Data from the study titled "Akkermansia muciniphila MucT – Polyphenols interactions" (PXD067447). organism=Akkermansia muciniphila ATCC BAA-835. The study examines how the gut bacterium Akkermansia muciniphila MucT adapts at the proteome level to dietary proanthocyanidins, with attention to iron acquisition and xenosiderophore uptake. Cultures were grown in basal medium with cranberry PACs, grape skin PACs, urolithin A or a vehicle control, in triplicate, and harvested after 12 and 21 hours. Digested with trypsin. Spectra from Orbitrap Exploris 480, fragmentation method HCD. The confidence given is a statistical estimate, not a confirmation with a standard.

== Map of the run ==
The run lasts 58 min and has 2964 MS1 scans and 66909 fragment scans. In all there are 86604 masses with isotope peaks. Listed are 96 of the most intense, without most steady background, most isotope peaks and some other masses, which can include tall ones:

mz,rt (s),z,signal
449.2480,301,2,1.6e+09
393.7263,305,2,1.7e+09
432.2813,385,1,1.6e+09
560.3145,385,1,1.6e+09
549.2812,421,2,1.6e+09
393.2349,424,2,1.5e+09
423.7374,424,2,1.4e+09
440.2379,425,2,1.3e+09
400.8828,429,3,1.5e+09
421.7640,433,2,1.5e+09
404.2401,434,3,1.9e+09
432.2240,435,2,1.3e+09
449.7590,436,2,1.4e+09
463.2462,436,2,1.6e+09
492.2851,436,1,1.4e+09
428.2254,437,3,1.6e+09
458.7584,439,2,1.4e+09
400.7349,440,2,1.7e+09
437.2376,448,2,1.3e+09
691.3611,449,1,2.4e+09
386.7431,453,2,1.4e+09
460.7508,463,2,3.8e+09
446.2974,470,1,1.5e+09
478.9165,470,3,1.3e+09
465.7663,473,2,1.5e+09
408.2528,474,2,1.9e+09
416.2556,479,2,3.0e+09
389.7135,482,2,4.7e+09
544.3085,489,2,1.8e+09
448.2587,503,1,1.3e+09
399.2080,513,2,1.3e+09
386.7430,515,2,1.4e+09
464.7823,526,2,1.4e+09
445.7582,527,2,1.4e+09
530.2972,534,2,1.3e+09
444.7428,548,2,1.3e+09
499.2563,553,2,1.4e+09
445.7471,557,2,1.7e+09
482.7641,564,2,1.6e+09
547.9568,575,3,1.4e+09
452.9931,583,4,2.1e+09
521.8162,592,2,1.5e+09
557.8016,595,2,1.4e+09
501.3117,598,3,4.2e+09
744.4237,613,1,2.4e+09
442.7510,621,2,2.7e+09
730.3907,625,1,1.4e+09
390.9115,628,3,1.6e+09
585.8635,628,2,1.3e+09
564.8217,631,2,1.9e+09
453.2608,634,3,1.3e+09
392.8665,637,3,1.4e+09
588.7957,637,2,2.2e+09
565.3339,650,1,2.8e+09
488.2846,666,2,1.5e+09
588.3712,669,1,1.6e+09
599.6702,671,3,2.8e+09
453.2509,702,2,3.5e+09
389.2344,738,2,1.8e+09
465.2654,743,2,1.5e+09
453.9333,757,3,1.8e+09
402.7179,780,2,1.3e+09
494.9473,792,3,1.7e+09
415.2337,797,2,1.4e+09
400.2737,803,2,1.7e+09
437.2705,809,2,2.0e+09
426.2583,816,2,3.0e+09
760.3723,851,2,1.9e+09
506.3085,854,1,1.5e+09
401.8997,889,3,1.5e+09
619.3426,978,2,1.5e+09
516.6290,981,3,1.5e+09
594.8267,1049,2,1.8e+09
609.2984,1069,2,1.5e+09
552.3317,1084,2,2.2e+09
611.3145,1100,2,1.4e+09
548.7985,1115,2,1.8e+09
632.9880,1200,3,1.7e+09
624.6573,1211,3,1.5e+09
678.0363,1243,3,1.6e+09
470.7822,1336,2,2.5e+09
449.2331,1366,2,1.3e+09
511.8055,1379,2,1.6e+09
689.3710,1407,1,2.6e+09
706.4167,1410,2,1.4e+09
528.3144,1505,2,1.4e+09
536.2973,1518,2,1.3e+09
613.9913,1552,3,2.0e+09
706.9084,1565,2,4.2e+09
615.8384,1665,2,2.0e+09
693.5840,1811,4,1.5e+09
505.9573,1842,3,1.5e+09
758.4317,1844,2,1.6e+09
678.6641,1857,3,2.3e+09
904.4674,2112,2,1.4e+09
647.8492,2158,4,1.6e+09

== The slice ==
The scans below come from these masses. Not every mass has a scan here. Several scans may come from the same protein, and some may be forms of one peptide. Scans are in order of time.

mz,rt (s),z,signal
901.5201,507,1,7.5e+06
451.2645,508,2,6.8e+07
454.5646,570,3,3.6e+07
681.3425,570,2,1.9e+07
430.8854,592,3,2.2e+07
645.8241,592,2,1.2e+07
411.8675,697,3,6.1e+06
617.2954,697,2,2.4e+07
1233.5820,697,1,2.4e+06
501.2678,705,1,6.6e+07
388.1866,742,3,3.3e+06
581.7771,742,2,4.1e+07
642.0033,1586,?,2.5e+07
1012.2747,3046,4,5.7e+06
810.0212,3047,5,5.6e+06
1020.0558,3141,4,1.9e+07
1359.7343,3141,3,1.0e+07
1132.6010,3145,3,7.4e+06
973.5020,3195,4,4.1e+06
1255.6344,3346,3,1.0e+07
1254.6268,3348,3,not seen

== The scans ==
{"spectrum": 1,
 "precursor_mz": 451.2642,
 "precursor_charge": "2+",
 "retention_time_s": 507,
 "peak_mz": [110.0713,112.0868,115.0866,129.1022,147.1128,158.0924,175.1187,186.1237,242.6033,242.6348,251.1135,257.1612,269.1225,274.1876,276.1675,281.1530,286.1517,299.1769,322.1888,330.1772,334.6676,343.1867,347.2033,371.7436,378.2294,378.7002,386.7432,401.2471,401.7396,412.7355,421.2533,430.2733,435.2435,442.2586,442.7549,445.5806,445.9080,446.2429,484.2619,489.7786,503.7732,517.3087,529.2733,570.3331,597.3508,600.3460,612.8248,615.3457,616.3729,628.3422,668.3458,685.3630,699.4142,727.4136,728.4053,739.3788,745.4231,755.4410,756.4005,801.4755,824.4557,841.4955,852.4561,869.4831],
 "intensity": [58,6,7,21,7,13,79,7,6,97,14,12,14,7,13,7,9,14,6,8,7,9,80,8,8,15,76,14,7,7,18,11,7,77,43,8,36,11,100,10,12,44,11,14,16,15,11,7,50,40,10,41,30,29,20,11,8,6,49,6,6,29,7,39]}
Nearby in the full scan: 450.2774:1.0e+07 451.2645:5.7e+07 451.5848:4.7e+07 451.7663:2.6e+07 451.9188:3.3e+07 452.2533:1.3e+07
Peak annotations:
175.1187  y_1 +R
274.1876  y_2 +V
430.2733  y_4 +GV
517.3087  y_5 +S
616.3729  y_6 +V
386.7432  y_7²⁺ +R
286.1517  b_2 +ER
529.2733  b_5 +VSG
628.3422  b_6 +V
727.4136  b_7 +V
158.0924  y_1-NH3
257.1612  y_2-NH3
378.2294  y_7-NH3²⁺
269.1225  b_2-NH3
600.3460  a_6
699.4142  a_7
442.2586  p-H2O²⁺
442.7549  p-NH3²⁺
112.0868  imm R-NH3
Suggested sequence: ERVSGVVR - almost certain, 99%
Probably co-isolated: KARVDDALHATR (3+), giving y_2 276.1675, y_3 347.2033, y_4 484.2619, b_5 570.3331, y_5 597.3508, b_6 685.3630, b_7 756.4005, b_8 869.4831

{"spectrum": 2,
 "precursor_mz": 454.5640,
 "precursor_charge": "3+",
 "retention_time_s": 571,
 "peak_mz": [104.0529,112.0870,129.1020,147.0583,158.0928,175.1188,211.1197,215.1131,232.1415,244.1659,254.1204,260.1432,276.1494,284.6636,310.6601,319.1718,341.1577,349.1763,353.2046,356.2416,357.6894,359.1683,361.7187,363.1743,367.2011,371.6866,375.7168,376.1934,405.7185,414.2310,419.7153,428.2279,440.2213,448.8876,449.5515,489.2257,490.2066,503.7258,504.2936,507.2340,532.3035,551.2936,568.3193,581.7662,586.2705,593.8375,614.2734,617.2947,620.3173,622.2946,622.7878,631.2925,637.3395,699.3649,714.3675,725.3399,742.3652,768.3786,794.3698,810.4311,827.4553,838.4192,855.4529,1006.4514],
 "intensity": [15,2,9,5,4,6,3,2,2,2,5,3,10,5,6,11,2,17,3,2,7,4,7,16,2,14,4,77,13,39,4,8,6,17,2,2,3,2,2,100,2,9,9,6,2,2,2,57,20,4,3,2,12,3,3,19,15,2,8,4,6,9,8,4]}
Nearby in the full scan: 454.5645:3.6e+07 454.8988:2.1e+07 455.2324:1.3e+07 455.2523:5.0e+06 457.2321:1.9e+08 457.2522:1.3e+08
Peak annotations:
175.1188  y_1 +R
232.1415  y_2 +G
319.1718  y_3 +S
376.1934  y_4 +G
507.2340  y_5 +M
254.1204  y_5²⁺
620.3173  y_6 +I
310.6601  y_6²⁺
794.3698  y_7 +C(+71.04)
1006.4514  y_9 +PD
503.7258  y_9²⁺
617.2947  y_11²⁺ +AR
356.2416  b_3 +KAR
568.3193  b_5 +PD
284.6636  b_5²⁺
742.3652  b_6 +C(+71.04)
371.6866  b_6²⁺
855.4529  b_7 +I
428.2279  b_7²⁺
158.0928  y_1-NH3
215.1131  y_2-NH3
359.1683  y_4-NH3
489.2257  y_5-H2O
490.2066  y_5-NH3
551.2936  b_5-NH3
276.1494  b_5-NH3²⁺
725.3399  b_6-NH3
363.1743  b_6-NH3²⁺
838.4192  b_7-NH3
419.7153  b_7-NH3²⁺
714.3675  a_6
827.4553  a_7
448.8876  p-NH3³⁺
440.2213  int. ARPD
104.0529  imm M
112.0870  imm R-NH3
Suggested sequence: KARPDC(+71.04)IMGSGR - highly likely, 90%

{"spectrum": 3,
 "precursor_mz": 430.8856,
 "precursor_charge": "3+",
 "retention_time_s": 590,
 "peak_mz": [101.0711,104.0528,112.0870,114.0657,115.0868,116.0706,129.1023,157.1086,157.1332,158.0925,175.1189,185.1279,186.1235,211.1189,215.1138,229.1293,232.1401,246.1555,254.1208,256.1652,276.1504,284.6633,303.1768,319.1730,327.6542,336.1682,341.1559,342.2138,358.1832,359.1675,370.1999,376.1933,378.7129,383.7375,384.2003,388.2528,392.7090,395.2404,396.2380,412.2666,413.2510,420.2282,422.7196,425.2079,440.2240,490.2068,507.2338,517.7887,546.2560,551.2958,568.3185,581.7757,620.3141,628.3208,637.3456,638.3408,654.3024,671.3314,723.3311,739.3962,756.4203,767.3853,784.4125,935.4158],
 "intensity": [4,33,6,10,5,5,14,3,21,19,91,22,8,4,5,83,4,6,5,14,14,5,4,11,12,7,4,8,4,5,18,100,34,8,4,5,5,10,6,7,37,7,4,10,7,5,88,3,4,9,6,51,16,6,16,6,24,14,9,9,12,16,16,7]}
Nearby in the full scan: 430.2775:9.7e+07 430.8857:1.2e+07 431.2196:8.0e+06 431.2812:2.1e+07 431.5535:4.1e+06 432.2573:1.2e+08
Relative to scan 2, this peptide measures about 71.04 Da lighter. Shared peaks include scan 2's b_5²⁺, y_1, y_2, y_3, y_4, y_5, y_5²⁺ and y_6. Shifted by that mass, divided by the ion's charge: scan 2's b_6 to 671.3314, b_6²⁺ to 336.1682, b_7 to 784.4125, b_7²⁺ to 392.7090, y_7 to 723.3311.
Peak annotations:
175.1189  y_1 +R
232.1401  y_2 +G
319.1730  y_3 +S
376.1933  y_4 +G
507.2338  y_5 +M
254.1208  y_5²⁺
620.3141  y_6 +I
723.3311  y_7 +C
546.2560  y_10²⁺ +RPD
581.7757  y_11²⁺ +A
568.3185  b_5
284.6633  b_5²⁺
671.3314  b_6 +C
336.1682  b_6²⁺
784.4125  b_7 +I
392.7090  b_7²⁺
157.1086  y_1-H2O
158.0925  y_1-NH3
215.1138  y_2-NH3
358.1832  y_4-H2O
359.1675  y_4-NH3
490.2068  y_5-NH3
551.2958  b_5-NH3
276.1504  b_5-NH3²⁺
654.3024  b_6-NH3
327.6542  b_6-NH3²⁺
767.3853  b_7-NH3
384.2003  b_7-NH3²⁺
756.4203  a_7
425.2079  p-NH3³⁺
440.2240  int. ARPD
104.0528  imm M
112.0870  imm R-NH3
Suggested sequence: KARPDCIMGSGR - almost certain, 99%

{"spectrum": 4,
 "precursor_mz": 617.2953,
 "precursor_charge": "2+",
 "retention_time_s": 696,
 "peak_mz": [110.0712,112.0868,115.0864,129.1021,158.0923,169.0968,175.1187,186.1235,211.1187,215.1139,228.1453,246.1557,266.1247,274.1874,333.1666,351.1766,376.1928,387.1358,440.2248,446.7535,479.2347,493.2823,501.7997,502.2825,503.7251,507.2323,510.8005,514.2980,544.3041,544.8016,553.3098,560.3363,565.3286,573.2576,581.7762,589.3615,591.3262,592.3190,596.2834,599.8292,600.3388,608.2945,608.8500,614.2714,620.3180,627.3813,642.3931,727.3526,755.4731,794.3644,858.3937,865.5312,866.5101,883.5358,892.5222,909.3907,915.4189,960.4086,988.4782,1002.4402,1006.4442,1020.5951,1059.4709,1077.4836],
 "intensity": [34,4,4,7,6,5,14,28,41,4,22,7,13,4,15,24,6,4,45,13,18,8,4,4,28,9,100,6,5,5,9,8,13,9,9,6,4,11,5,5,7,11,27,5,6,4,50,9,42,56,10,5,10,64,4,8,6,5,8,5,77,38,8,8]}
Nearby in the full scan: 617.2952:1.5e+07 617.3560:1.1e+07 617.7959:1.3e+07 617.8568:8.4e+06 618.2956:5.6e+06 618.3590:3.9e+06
Compared with scan 2, this peptide measures about 128.09 Da lighter. Shared peaks include that scan's y_1, y_4, y_5, y_6, y_7, y_9 and y_9²⁺. Shifted by that mass: scan 2's b_3 to 228.1453 (b_2 here), b_5 to 440.2248 (b_4 here), b_6 to 614.2714 (b_5 here), b_7 to 727.3526 (b_6 here).
Peak annotations:
175.1187  y_1 +R
376.1928  y_4 +GSG
507.2323  y_5 +M
620.3180  y_6 +I
794.3644  y_7 +C(+71.04)
909.3907  y_8 +D
1006.4442  y_9 +P
503.7251  y_9²⁺
581.7762  y_10²⁺ +R
228.1453  b_2 +AR
440.2248  b_4 +PD
614.2714  b_5 +C(+71.04)
727.3526  b_6 +I
858.3937  b_7 +M
915.4189  b_8 +G
1002.4402  b_9 +S
1059.4709  b_10 +G
158.0923  y_1-NH3
215.1139  y_2-NH3
573.2576  y_10-NH3²⁺
211.1187  b_2-NH3
608.2945  p-H2O²⁺
387.1358  int. PDC(+71.04)
112.0868  imm R-NH3
Suggested sequence: ARPDC(+71.04)IMGSGR - highly likely, 90%

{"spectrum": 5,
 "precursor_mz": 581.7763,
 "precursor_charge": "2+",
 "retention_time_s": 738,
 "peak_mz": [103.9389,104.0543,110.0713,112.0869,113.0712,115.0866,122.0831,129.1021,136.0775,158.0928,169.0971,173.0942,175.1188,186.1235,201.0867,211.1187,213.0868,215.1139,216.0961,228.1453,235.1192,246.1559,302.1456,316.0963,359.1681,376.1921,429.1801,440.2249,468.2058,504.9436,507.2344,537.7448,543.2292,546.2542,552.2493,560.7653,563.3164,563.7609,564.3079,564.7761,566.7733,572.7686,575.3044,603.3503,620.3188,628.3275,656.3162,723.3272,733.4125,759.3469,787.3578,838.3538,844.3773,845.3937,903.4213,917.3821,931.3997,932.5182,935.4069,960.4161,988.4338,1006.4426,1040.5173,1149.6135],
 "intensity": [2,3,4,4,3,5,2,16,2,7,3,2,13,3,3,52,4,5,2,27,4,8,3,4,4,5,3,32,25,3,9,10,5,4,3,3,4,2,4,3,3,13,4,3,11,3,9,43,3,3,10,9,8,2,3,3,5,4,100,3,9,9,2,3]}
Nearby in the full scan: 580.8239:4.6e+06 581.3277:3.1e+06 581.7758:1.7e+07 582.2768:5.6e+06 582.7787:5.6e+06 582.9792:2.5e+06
Compared with scan 4, the neutral mass is about 71.04 Da lighter. Shared peaks include scan 4's b_2, b_4, y_1, y_4, y_5 and y_6. Moved by the same mass: scan 4's b_5 to 543.2292, b_6 to 656.3162, b_7 to 787.3578, b_8 to 844.3773, b_10 to 988.4338.
Peak annotations:
175.1188  y_1 +R
376.1921  y_4 +GSG
507.2344  y_5 +M
620.3188  y_6 +I
723.3272  y_7 +C
838.3538  y_8 +D
935.4069  y_9 +P
468.2058  y_9²⁺
546.2542  y_10²⁺ +R
228.1453  b_2 +AR
440.2249  b_4 +PD
543.2292  b_5 +C
656.3162  b_6 +I
787.3578  b_7 +M
844.3773  b_8 +G
988.4338  b_10 +SG
158.0928  y_1-NH3
215.1139  y_2-NH3
302.1456  y_3-NH3
359.1681  y_4-NH3
537.7448  y_10-NH3²⁺
211.1187  b_2-NH3
628.3275  a_6
572.7686  p-H2O²⁺
213.0868  int. PD
316.0963  int. PDC
429.1801  int. PDCI
104.0543  imm M
112.0869  imm R-NH3
Suggested sequence: ARPDCIMGSGR - almost certain, 99%

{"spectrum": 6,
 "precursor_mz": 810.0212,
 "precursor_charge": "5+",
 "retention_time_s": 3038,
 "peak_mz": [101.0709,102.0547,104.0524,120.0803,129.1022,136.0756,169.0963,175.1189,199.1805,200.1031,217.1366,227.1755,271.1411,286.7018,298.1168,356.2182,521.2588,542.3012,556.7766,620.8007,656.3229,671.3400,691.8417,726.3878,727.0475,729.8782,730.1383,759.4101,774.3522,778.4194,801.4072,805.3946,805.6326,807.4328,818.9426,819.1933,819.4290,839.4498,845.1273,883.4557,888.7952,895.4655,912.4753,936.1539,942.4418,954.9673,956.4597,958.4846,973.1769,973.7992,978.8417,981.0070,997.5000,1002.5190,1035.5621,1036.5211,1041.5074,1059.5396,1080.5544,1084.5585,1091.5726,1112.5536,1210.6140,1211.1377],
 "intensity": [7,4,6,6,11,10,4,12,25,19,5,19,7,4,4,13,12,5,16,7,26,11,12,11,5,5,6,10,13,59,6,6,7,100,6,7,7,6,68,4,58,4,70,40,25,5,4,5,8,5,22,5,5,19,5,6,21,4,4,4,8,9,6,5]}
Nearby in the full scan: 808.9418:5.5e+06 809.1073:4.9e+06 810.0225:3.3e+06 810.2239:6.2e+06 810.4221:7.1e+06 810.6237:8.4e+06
Peak annotations:
175.1189  y_1 +R
286.7018  y_4²⁺ +LRK
726.3878  y_18³⁺
759.4101  y_19³⁺ +V
778.4194  y_20³⁺ +G
807.4328  y_21³⁺ +S
845.1273  y_22³⁺ +I
888.7952  y_23³⁺ +M
912.4753  y_24³⁺ +A
936.1539  y_25³⁺ +A
978.8417  y_26³⁺ +Q
1002.5190  y_27³⁺ +A
1035.5621  y_28³⁺ +V
1091.5726  y_30³⁺ +PA
227.1755  b_2 +II
356.2182  b_3 +E
542.3012  b_4 +W
671.3400  b_5 +E
774.3522  b_6 +C
942.4418  b_8 +PA
1041.5074  b_9 +V
1112.5536  b_10 +A
981.0070  y_16-NH3²⁺
1080.5544  y_18-NH3²⁺
199.1805  a_2
169.0963  int. PA
200.1031  int. AQ
271.1411  int. AQA
101.0709  imm Q
102.0547  imm E
104.0524  imm M
136.0756  imm Y
Suggested sequence: IIEWECPAVAQAAMISGVAQSPIRDMEAYTLELRKR - almost certain, 99%

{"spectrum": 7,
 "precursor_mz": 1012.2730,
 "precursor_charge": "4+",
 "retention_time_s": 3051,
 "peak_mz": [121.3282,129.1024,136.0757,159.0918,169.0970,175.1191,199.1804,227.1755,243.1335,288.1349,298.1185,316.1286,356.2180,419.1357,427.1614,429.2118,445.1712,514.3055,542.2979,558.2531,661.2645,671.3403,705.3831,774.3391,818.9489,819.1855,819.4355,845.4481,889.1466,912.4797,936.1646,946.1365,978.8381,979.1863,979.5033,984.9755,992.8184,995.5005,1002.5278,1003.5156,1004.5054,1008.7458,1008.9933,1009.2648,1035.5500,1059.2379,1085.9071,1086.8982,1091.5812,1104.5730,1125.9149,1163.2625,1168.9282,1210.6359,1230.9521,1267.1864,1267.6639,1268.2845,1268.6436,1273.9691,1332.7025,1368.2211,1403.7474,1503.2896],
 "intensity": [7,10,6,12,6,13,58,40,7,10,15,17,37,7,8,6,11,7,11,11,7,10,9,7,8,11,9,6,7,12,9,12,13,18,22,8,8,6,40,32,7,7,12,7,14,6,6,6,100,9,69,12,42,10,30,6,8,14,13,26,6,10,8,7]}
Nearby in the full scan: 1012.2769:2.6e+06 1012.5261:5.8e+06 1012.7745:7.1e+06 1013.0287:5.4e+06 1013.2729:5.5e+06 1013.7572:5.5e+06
The same neutral mass as scan 6, in a different charge state and at about the same time. Shared peaks include that scan's b_4, b_5, y_1, y_24³⁺, y_25³⁺, y_27³⁺, y_28³⁺ and y_30³⁺.
Peak annotations:
175.1191  y_1 +R
705.3831  y_11²⁺
1210.6359  y_21²⁺
1267.1864  y_22²⁺ +I
1332.7025  y_23²⁺ +M
1368.2211  y_24²⁺ +A
912.4797  y_24³⁺
1403.7474  y_25²⁺ +A
936.1646  y_25³⁺
1503.2896  y_27²⁺ +AQ
1002.5278  y_27³⁺
1035.5500  y_28³⁺ +V
1059.2379  y_29³⁺ +A
1091.5812  y_30³⁺ +P
1125.9149  y_31³⁺ +C
1168.9282  y_32³⁺ +E
1230.9521  y_33³⁺ +W
1273.9691  y_34³⁺ +E
227.1755  b_2 +II
356.2180  b_3 +E
542.2979  b_4 +W
671.3403  b_5 +E
199.1804  a_2
514.3055  a_4
169.0970  int. PA
243.1335  int. IE
288.1349  int. EW-CO
298.1185  int. EW-H2O
316.1286  int. EW
419.1357  int. WEC
427.1614  int. EWE-H2O
429.2118  int. IEW
445.1712  int. EWE
558.2531  int. IEWE
136.0757  imm Y
159.0918  imm W
Suggested sequence: IIEWECPAVAQAAMISGVAQSPIRDMEAYTLELRKR - highly likely, 90%

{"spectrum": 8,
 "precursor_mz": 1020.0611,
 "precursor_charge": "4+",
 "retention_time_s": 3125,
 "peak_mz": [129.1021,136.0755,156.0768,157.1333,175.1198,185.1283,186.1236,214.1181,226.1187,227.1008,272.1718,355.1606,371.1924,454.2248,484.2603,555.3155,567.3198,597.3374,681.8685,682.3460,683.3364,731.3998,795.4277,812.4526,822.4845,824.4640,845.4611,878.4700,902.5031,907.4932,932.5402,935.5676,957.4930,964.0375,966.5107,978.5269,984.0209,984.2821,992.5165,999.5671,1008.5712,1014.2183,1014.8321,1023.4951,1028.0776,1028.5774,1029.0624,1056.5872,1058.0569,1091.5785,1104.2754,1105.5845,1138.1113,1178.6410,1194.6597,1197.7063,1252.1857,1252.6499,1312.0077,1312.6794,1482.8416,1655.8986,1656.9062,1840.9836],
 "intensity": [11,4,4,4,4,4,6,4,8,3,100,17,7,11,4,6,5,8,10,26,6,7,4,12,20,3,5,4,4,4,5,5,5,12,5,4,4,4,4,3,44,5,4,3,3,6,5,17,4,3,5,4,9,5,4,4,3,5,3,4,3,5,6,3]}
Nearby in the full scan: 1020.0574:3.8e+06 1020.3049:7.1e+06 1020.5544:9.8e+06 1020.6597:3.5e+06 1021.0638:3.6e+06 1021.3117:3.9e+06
Peak annotations:
175.1198  y_1 +R
272.1718  y_2 +P
597.3374  y_5 +PID
822.4845  y_7 +PK
935.5676  y_8 +I
1197.7063  y_10 +YV
1482.8416  y_13 +GID
964.0375  y_17²⁺
999.5671  y_18²⁺ +A
1028.0776  y_19²⁺ +G
1056.5872  y_20²⁺ +G
1138.1113  y_21²⁺ +Y
1194.6597  y_22²⁺ +L
1252.1857  y_23²⁺ +D
185.1283  b_2 +AL
371.1924  b_4 +AD
555.3155  b_6 +LA
812.4526  b_8 +KE
1008.5712  b_10 +PV
681.8685  b_13²⁺ +PQE
731.3998  b_14²⁺ +V
845.4611  b_16²⁺ +ID
795.4277  b_8-NH3
157.1333  a_2
226.1187  int. PQ
355.1606  int. PQE
682.3460  int. PQEVID
136.0755  imm Y
1028.5774  y_19²⁺+i
Suggested sequence: ALADLAKEPVPQEVIDLYGGAPLSFGIDYVIPKPIDPR - highly likely, 90%

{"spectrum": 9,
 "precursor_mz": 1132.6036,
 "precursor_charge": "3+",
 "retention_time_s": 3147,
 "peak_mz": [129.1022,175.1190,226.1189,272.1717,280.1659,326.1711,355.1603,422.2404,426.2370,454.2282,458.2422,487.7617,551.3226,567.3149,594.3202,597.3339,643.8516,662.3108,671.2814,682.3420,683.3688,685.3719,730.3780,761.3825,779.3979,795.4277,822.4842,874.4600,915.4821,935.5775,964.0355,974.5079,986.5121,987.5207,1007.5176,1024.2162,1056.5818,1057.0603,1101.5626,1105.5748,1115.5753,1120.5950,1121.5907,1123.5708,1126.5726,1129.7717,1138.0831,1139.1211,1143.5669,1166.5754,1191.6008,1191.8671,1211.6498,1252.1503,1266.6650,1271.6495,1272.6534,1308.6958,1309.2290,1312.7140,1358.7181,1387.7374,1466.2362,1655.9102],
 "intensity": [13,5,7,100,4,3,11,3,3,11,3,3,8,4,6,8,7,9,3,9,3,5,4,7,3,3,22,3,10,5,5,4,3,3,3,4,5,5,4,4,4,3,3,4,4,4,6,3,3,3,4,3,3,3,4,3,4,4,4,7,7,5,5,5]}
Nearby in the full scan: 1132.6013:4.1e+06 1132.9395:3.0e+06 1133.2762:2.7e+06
Peak annotations:
175.1190  y_1 +R
272.1717  y_2 +P
597.3339  y_5 +PID
822.4842  y_7 +PK
935.5775  y_8 +I
1312.7140  y_11 +DYV
964.0355  y_17²⁺
1056.5818  y_20²⁺ +GGA
1252.1503  y_23²⁺ +DLY
1308.6958  y_24²⁺ +I
326.1711  b_3 +EPV
779.3979  b_7
1007.5176  b_9 +ID
1120.5950  b_10 +L
662.3108  b_6-H2O
761.3825  b_7-H2O
874.4600  b_8-H2O
1126.5726  p-NH3³⁺
226.1189  int. PQ
355.1603  int. PQE
422.2404  int. PVPQ
454.2282  int. VPQE
551.3226  int. PKPID
567.3149  int. PQEVI
682.3420  int. PQEVID
1121.5907  b_10+i
Suggested sequence: EPVPQEVIDLYGGAPLSFGIDYVIPKPIDPR with an M+1 precursor - highly likely, 90%

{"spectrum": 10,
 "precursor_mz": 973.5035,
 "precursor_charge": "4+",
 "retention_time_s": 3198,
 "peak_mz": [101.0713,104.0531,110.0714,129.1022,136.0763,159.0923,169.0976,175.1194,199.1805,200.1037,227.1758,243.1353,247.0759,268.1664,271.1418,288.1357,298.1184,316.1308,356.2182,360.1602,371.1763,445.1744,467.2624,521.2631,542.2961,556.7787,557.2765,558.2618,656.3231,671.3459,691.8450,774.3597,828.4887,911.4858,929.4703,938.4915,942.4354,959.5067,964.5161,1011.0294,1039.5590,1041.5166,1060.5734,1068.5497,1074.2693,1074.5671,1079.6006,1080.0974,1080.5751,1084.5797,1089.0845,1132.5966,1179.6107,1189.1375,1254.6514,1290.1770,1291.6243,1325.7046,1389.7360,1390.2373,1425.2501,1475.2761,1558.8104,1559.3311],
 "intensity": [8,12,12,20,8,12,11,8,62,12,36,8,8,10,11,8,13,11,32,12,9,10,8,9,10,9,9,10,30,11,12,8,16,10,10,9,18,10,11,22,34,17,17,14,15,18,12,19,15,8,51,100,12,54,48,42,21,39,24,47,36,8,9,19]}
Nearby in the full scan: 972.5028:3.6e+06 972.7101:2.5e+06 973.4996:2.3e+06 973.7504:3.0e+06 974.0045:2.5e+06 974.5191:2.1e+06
Peak annotations:
911.4858  y_15²⁺
1011.0294  y_17²⁺ +AQ
1060.5734  y_18²⁺ +V
1089.0845  y_19²⁺ +G
1132.5966  y_20²⁺ +S
1189.1375  y_21²⁺ +I
1254.6514  y_22²⁺ +M
1290.1770  y_23²⁺ +A
1325.7046  y_24²⁺ +A
1389.7360  y_25²⁺ +Q
1425.2501  y_26²⁺ +A
1558.8104  y_29²⁺ +PAV
1039.5590  y_29³⁺
227.1758  b_2 +II
356.2182  b_3 +E
542.2961  b_4 +W
671.3459  b_5 +E
774.3597  b_6 +C
942.4354  b_8 +PA
1041.5166  b_9 +V
129.1022  y_1-H2O
1080.5751  y_19-NH3²⁺
199.1805  a_2
169.0976  int. PA
200.1037  int. AQ
243.1353  int. IE
247.0759  int. DM
268.1664  int. PAV
271.1418  int. AQA
288.1357  int. EW-CO
298.1184  int. EW-H2O
316.1308  int. EW
371.1763  int. CPAV
445.1744  int. EWE
467.2624  int. PAVAQ
558.2618  int. IEWE
101.0713  imm Q
104.0531  imm M
136.0763  imm Y
159.0923  imm W
1390.2373  y_25²⁺+i
Suggested sequence: IIEWECPAVAQAAMISGVAQSPIRDMEAYTLELRK with an M+1 precursor - almost certain, 99%

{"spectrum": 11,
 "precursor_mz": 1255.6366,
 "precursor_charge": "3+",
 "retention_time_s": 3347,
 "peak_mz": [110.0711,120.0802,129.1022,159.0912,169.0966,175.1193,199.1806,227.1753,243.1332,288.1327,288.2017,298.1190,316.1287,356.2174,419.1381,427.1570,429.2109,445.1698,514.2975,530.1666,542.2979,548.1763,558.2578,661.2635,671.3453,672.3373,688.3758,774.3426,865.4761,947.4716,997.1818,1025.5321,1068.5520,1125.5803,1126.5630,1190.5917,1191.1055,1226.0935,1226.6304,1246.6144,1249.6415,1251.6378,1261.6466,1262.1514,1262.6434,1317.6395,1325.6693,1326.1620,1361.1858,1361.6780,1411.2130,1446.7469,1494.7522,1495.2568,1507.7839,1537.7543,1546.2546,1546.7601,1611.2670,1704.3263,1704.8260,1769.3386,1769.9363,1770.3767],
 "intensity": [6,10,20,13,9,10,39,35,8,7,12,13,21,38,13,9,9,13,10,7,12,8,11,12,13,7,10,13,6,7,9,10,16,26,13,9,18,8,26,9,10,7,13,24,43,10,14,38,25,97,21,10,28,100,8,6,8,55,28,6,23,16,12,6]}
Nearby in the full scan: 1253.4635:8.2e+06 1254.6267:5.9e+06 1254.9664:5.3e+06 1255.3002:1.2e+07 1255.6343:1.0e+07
Peak annotations:
175.1193  y_1 +R
288.2017  y_2 +L
865.4761  y_7
947.4716  y_16²⁺
1025.5321  y_18²⁺ +GV
1191.1055  y_21²⁺ +MIS
1226.6304  y_22²⁺ +A
1326.1620  y_24²⁺ +QA
1361.6780  y_25²⁺ +A
1411.2130  y_26²⁺ +V
1446.7469  y_27²⁺ +A
1495.2568  y_28²⁺ +P
1546.7601  y_29²⁺ +C
1611.2670  y_30²⁺ +E
1704.3263  y_31²⁺ +W
227.1753  b_2 +II
356.2174  b_3 +E
542.2979  b_4 +W
671.3453  b_5 +E
774.3426  b_6 +C
1262.1514  b_24²⁺
1317.6395  y_24-NH3²⁺
1537.7543  y_29-H2O²⁺
199.1806  a_2
169.0966  int. PA
243.1332  int. IE
288.1327  int. EW-CO
298.1190  int. EW-H2O
316.1287  int. EW
419.1381  int. WEC
429.2109  int. IEW
445.1698  int. EWE
558.2578  int. IEWE
159.0912  imm W
1262.6434  b_24²⁺+i
1704.8260  y_31²⁺+i
Suggested sequence: IIEWECPAVAQAAMISGVAQ(+0.98)SPIRDMEAYTLELR with an M+2 precursor - highly likely, 90%

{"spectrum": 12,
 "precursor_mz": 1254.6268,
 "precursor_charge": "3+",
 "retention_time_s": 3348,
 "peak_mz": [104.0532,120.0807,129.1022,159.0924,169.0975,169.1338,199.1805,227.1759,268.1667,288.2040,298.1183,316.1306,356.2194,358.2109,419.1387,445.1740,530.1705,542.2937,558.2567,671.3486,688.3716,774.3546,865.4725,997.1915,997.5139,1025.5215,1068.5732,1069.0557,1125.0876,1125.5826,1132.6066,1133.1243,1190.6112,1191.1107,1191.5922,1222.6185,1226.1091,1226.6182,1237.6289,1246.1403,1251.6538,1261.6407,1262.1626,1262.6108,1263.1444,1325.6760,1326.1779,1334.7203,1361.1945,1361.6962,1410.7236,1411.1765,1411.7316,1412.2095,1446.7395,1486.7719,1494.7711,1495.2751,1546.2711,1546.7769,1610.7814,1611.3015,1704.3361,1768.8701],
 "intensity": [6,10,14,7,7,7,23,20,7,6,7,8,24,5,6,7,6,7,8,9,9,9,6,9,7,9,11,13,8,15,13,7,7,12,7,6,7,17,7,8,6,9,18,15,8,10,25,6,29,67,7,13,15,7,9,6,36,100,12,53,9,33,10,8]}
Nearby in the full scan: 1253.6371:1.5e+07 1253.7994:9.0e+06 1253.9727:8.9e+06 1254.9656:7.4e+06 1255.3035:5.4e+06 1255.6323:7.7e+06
Against scan 7, the neutral mass is about 284.20 Da lighter. Recurring here: that scan's b_2, b_3, b_4 and b_5. Shifted by that mass, divided by the ion's charge: scan 7's y_22²⁺ to 1125.0876 (y_20²⁺ here), y_23²⁺ to 1190.6112 (y_21²⁺ here), y_24²⁺ to 1226.1091 (y_22²⁺ here), y_27²⁺ to 1361.1945 (y_25²⁺ here).
Peak annotations:
288.2040  y_2 +LR
865.4725  y_7
1125.5826  y_9 +ME
1125.0876  y_20²⁺
1190.6112  y_21²⁺ +M
1226.1091  y_22²⁺ +A
1325.6760  y_24²⁺ +QA
1361.1945  y_25²⁺ +A
1410.7236  y_26²⁺ +V
1494.7711  y_28²⁺ +PA
1546.2711  y_29²⁺ +C
1610.7814  y_30²⁺ +E
227.1759  b_2 +II
356.2194  b_3 +E
542.2937  b_4 +W
671.3486  b_5 +E
774.3546  b_6 +C
1261.6407  b_24²⁺
199.1805  a_2
268.1667  int. PAV
419.1387  int. WEC
445.1740  int. EWE
558.2567  int. IEWE
104.0532  imm M
159.0924  imm W
1191.1107  y_21²⁺+i
1226.6182  y_22²⁺+i
1326.1779  y_24²⁺+i
1361.6962  y_25²⁺+i
1495.2751  y_28²⁺+i
Suggested sequence: IIEWECPAVAQAAMISGVAQSPIRDMEAYTLELR - highly likely, 90%

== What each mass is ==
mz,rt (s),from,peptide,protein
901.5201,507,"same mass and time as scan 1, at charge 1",ERVSGVVR,Malate dehydrogenase (Oxaloacetate-decarboxylating) (NADP(+)) (B2UPN7)
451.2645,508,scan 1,ERVSGVVR,Malate dehydrogenase (Oxaloacetate-decarboxylating) (NADP(+)) (B2UPN7)
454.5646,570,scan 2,KARPDC(+71.04)IMGSGR,Malate dehydrogenase (Oxaloacetate-decarboxylating) (NADP(+)) (B2UPN7)
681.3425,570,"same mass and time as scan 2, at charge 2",KARPDC(+71.04)IMGSGR,Malate dehydrogenase (Oxaloacetate-decarboxylating) (NADP(+)) (B2UPN7)
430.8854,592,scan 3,KARPDCIMGSGR,Malate dehydrogenase (Oxaloacetate-decarboxylating) (NADP(+)) (B2UPN7)
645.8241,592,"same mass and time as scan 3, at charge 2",KARPDCIMGSGR,Malate dehydrogenase (Oxaloacetate-decarboxylating) (NADP(+)) (B2UPN7)
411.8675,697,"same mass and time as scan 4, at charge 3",ARPDC(+71.04)IMGSGR,Malate dehydrogenase (Oxaloacetate-decarboxylating) (NADP(+)) (B2UPN7)
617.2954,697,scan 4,ARPDC(+71.04)IMGSGR,Malate dehydrogenase (Oxaloacetate-decarboxylating) (NADP(+)) (B2UPN7)
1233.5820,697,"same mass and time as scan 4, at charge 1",ARPDC(+71.04)IMGSGR,Malate dehydrogenase (Oxaloacetate-decarboxylating) (NADP(+)) (B2UPN7)
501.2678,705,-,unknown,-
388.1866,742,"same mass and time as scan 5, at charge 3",ARPDCIMGSGR,Malate dehydrogenase (Oxaloacetate-decarboxylating) (NADP(+)) (B2UPN7)
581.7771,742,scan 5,ARPDCIMGSGR,Malate dehydrogenase (Oxaloacetate-decarboxylating) (NADP(+)) (B2UPN7)
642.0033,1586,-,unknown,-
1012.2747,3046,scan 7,IIEWECPAVAQAAMISGVAQSPIRDMEAYTLELRKR,Malate dehydrogenase (Oxaloacetate-decarboxylating) (NADP(+)) (B2UPN7)
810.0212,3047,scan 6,IIEWECPAVAQAAMISGVAQSPIRDMEAYTLELRKR,Malate dehydrogenase (Oxaloacetate-decarboxylating) (NADP(+)) (B2UPN7)
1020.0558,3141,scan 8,ALADLAKEPVPQEVIDLYGGAPLSFGIDYVIPKPIDPR,Malate dehydrogenase (Oxaloacetate-decarboxylating) (NADP(+)) (B2UPN7)
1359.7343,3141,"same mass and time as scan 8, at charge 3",ALADLAKEPVPQEVIDLYGGAPLSFGIDYVIPKPIDPR,Malate dehydrogenase (Oxaloacetate-decarboxylating) (NADP(+)) (B2UPN7)
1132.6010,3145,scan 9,EPVPQEVIDLYGGAPLSFGIDYVIPKPIDPR with an M+1 precursor,Malate dehydrogenase (Oxaloacetate-decarboxylating) (NADP(+)) (B2UPN7)
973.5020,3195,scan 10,IIEWECPAVAQAAMISGVAQSPIRDMEAYTLELRK with an M+1 precursor,Malate dehydrogenase (Oxaloacetate-decarboxylating) (NADP(+)) (B2UPN7)
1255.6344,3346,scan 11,IIEWECPAVAQAAMISGVAQ(+0.98)SPIRDMEAYTLELR with an M+2 precursor,Malate dehydrogenase (Oxaloacetate-decarboxylating) (NADP(+)) (B2UPN7)
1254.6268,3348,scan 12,IIEWECPAVAQAAMISGVAQSPIRDMEAYTLELR,Malate dehydrogenase (Oxaloacetate-decarboxylating) (NADP(+)) (B2UPN7)

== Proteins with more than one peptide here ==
- Scans 1, 2, 3, 4, 5, 6, 7, 8, 9, 10, 11 and 12: 8 peptides of Malate dehydrogenase (Oxaloacetate-decarboxylating) (NADP(+)) (Amuc_2106, B2UPN7). These scans cover residues 297-308, 347-420 and 426-433 of its 436 residues.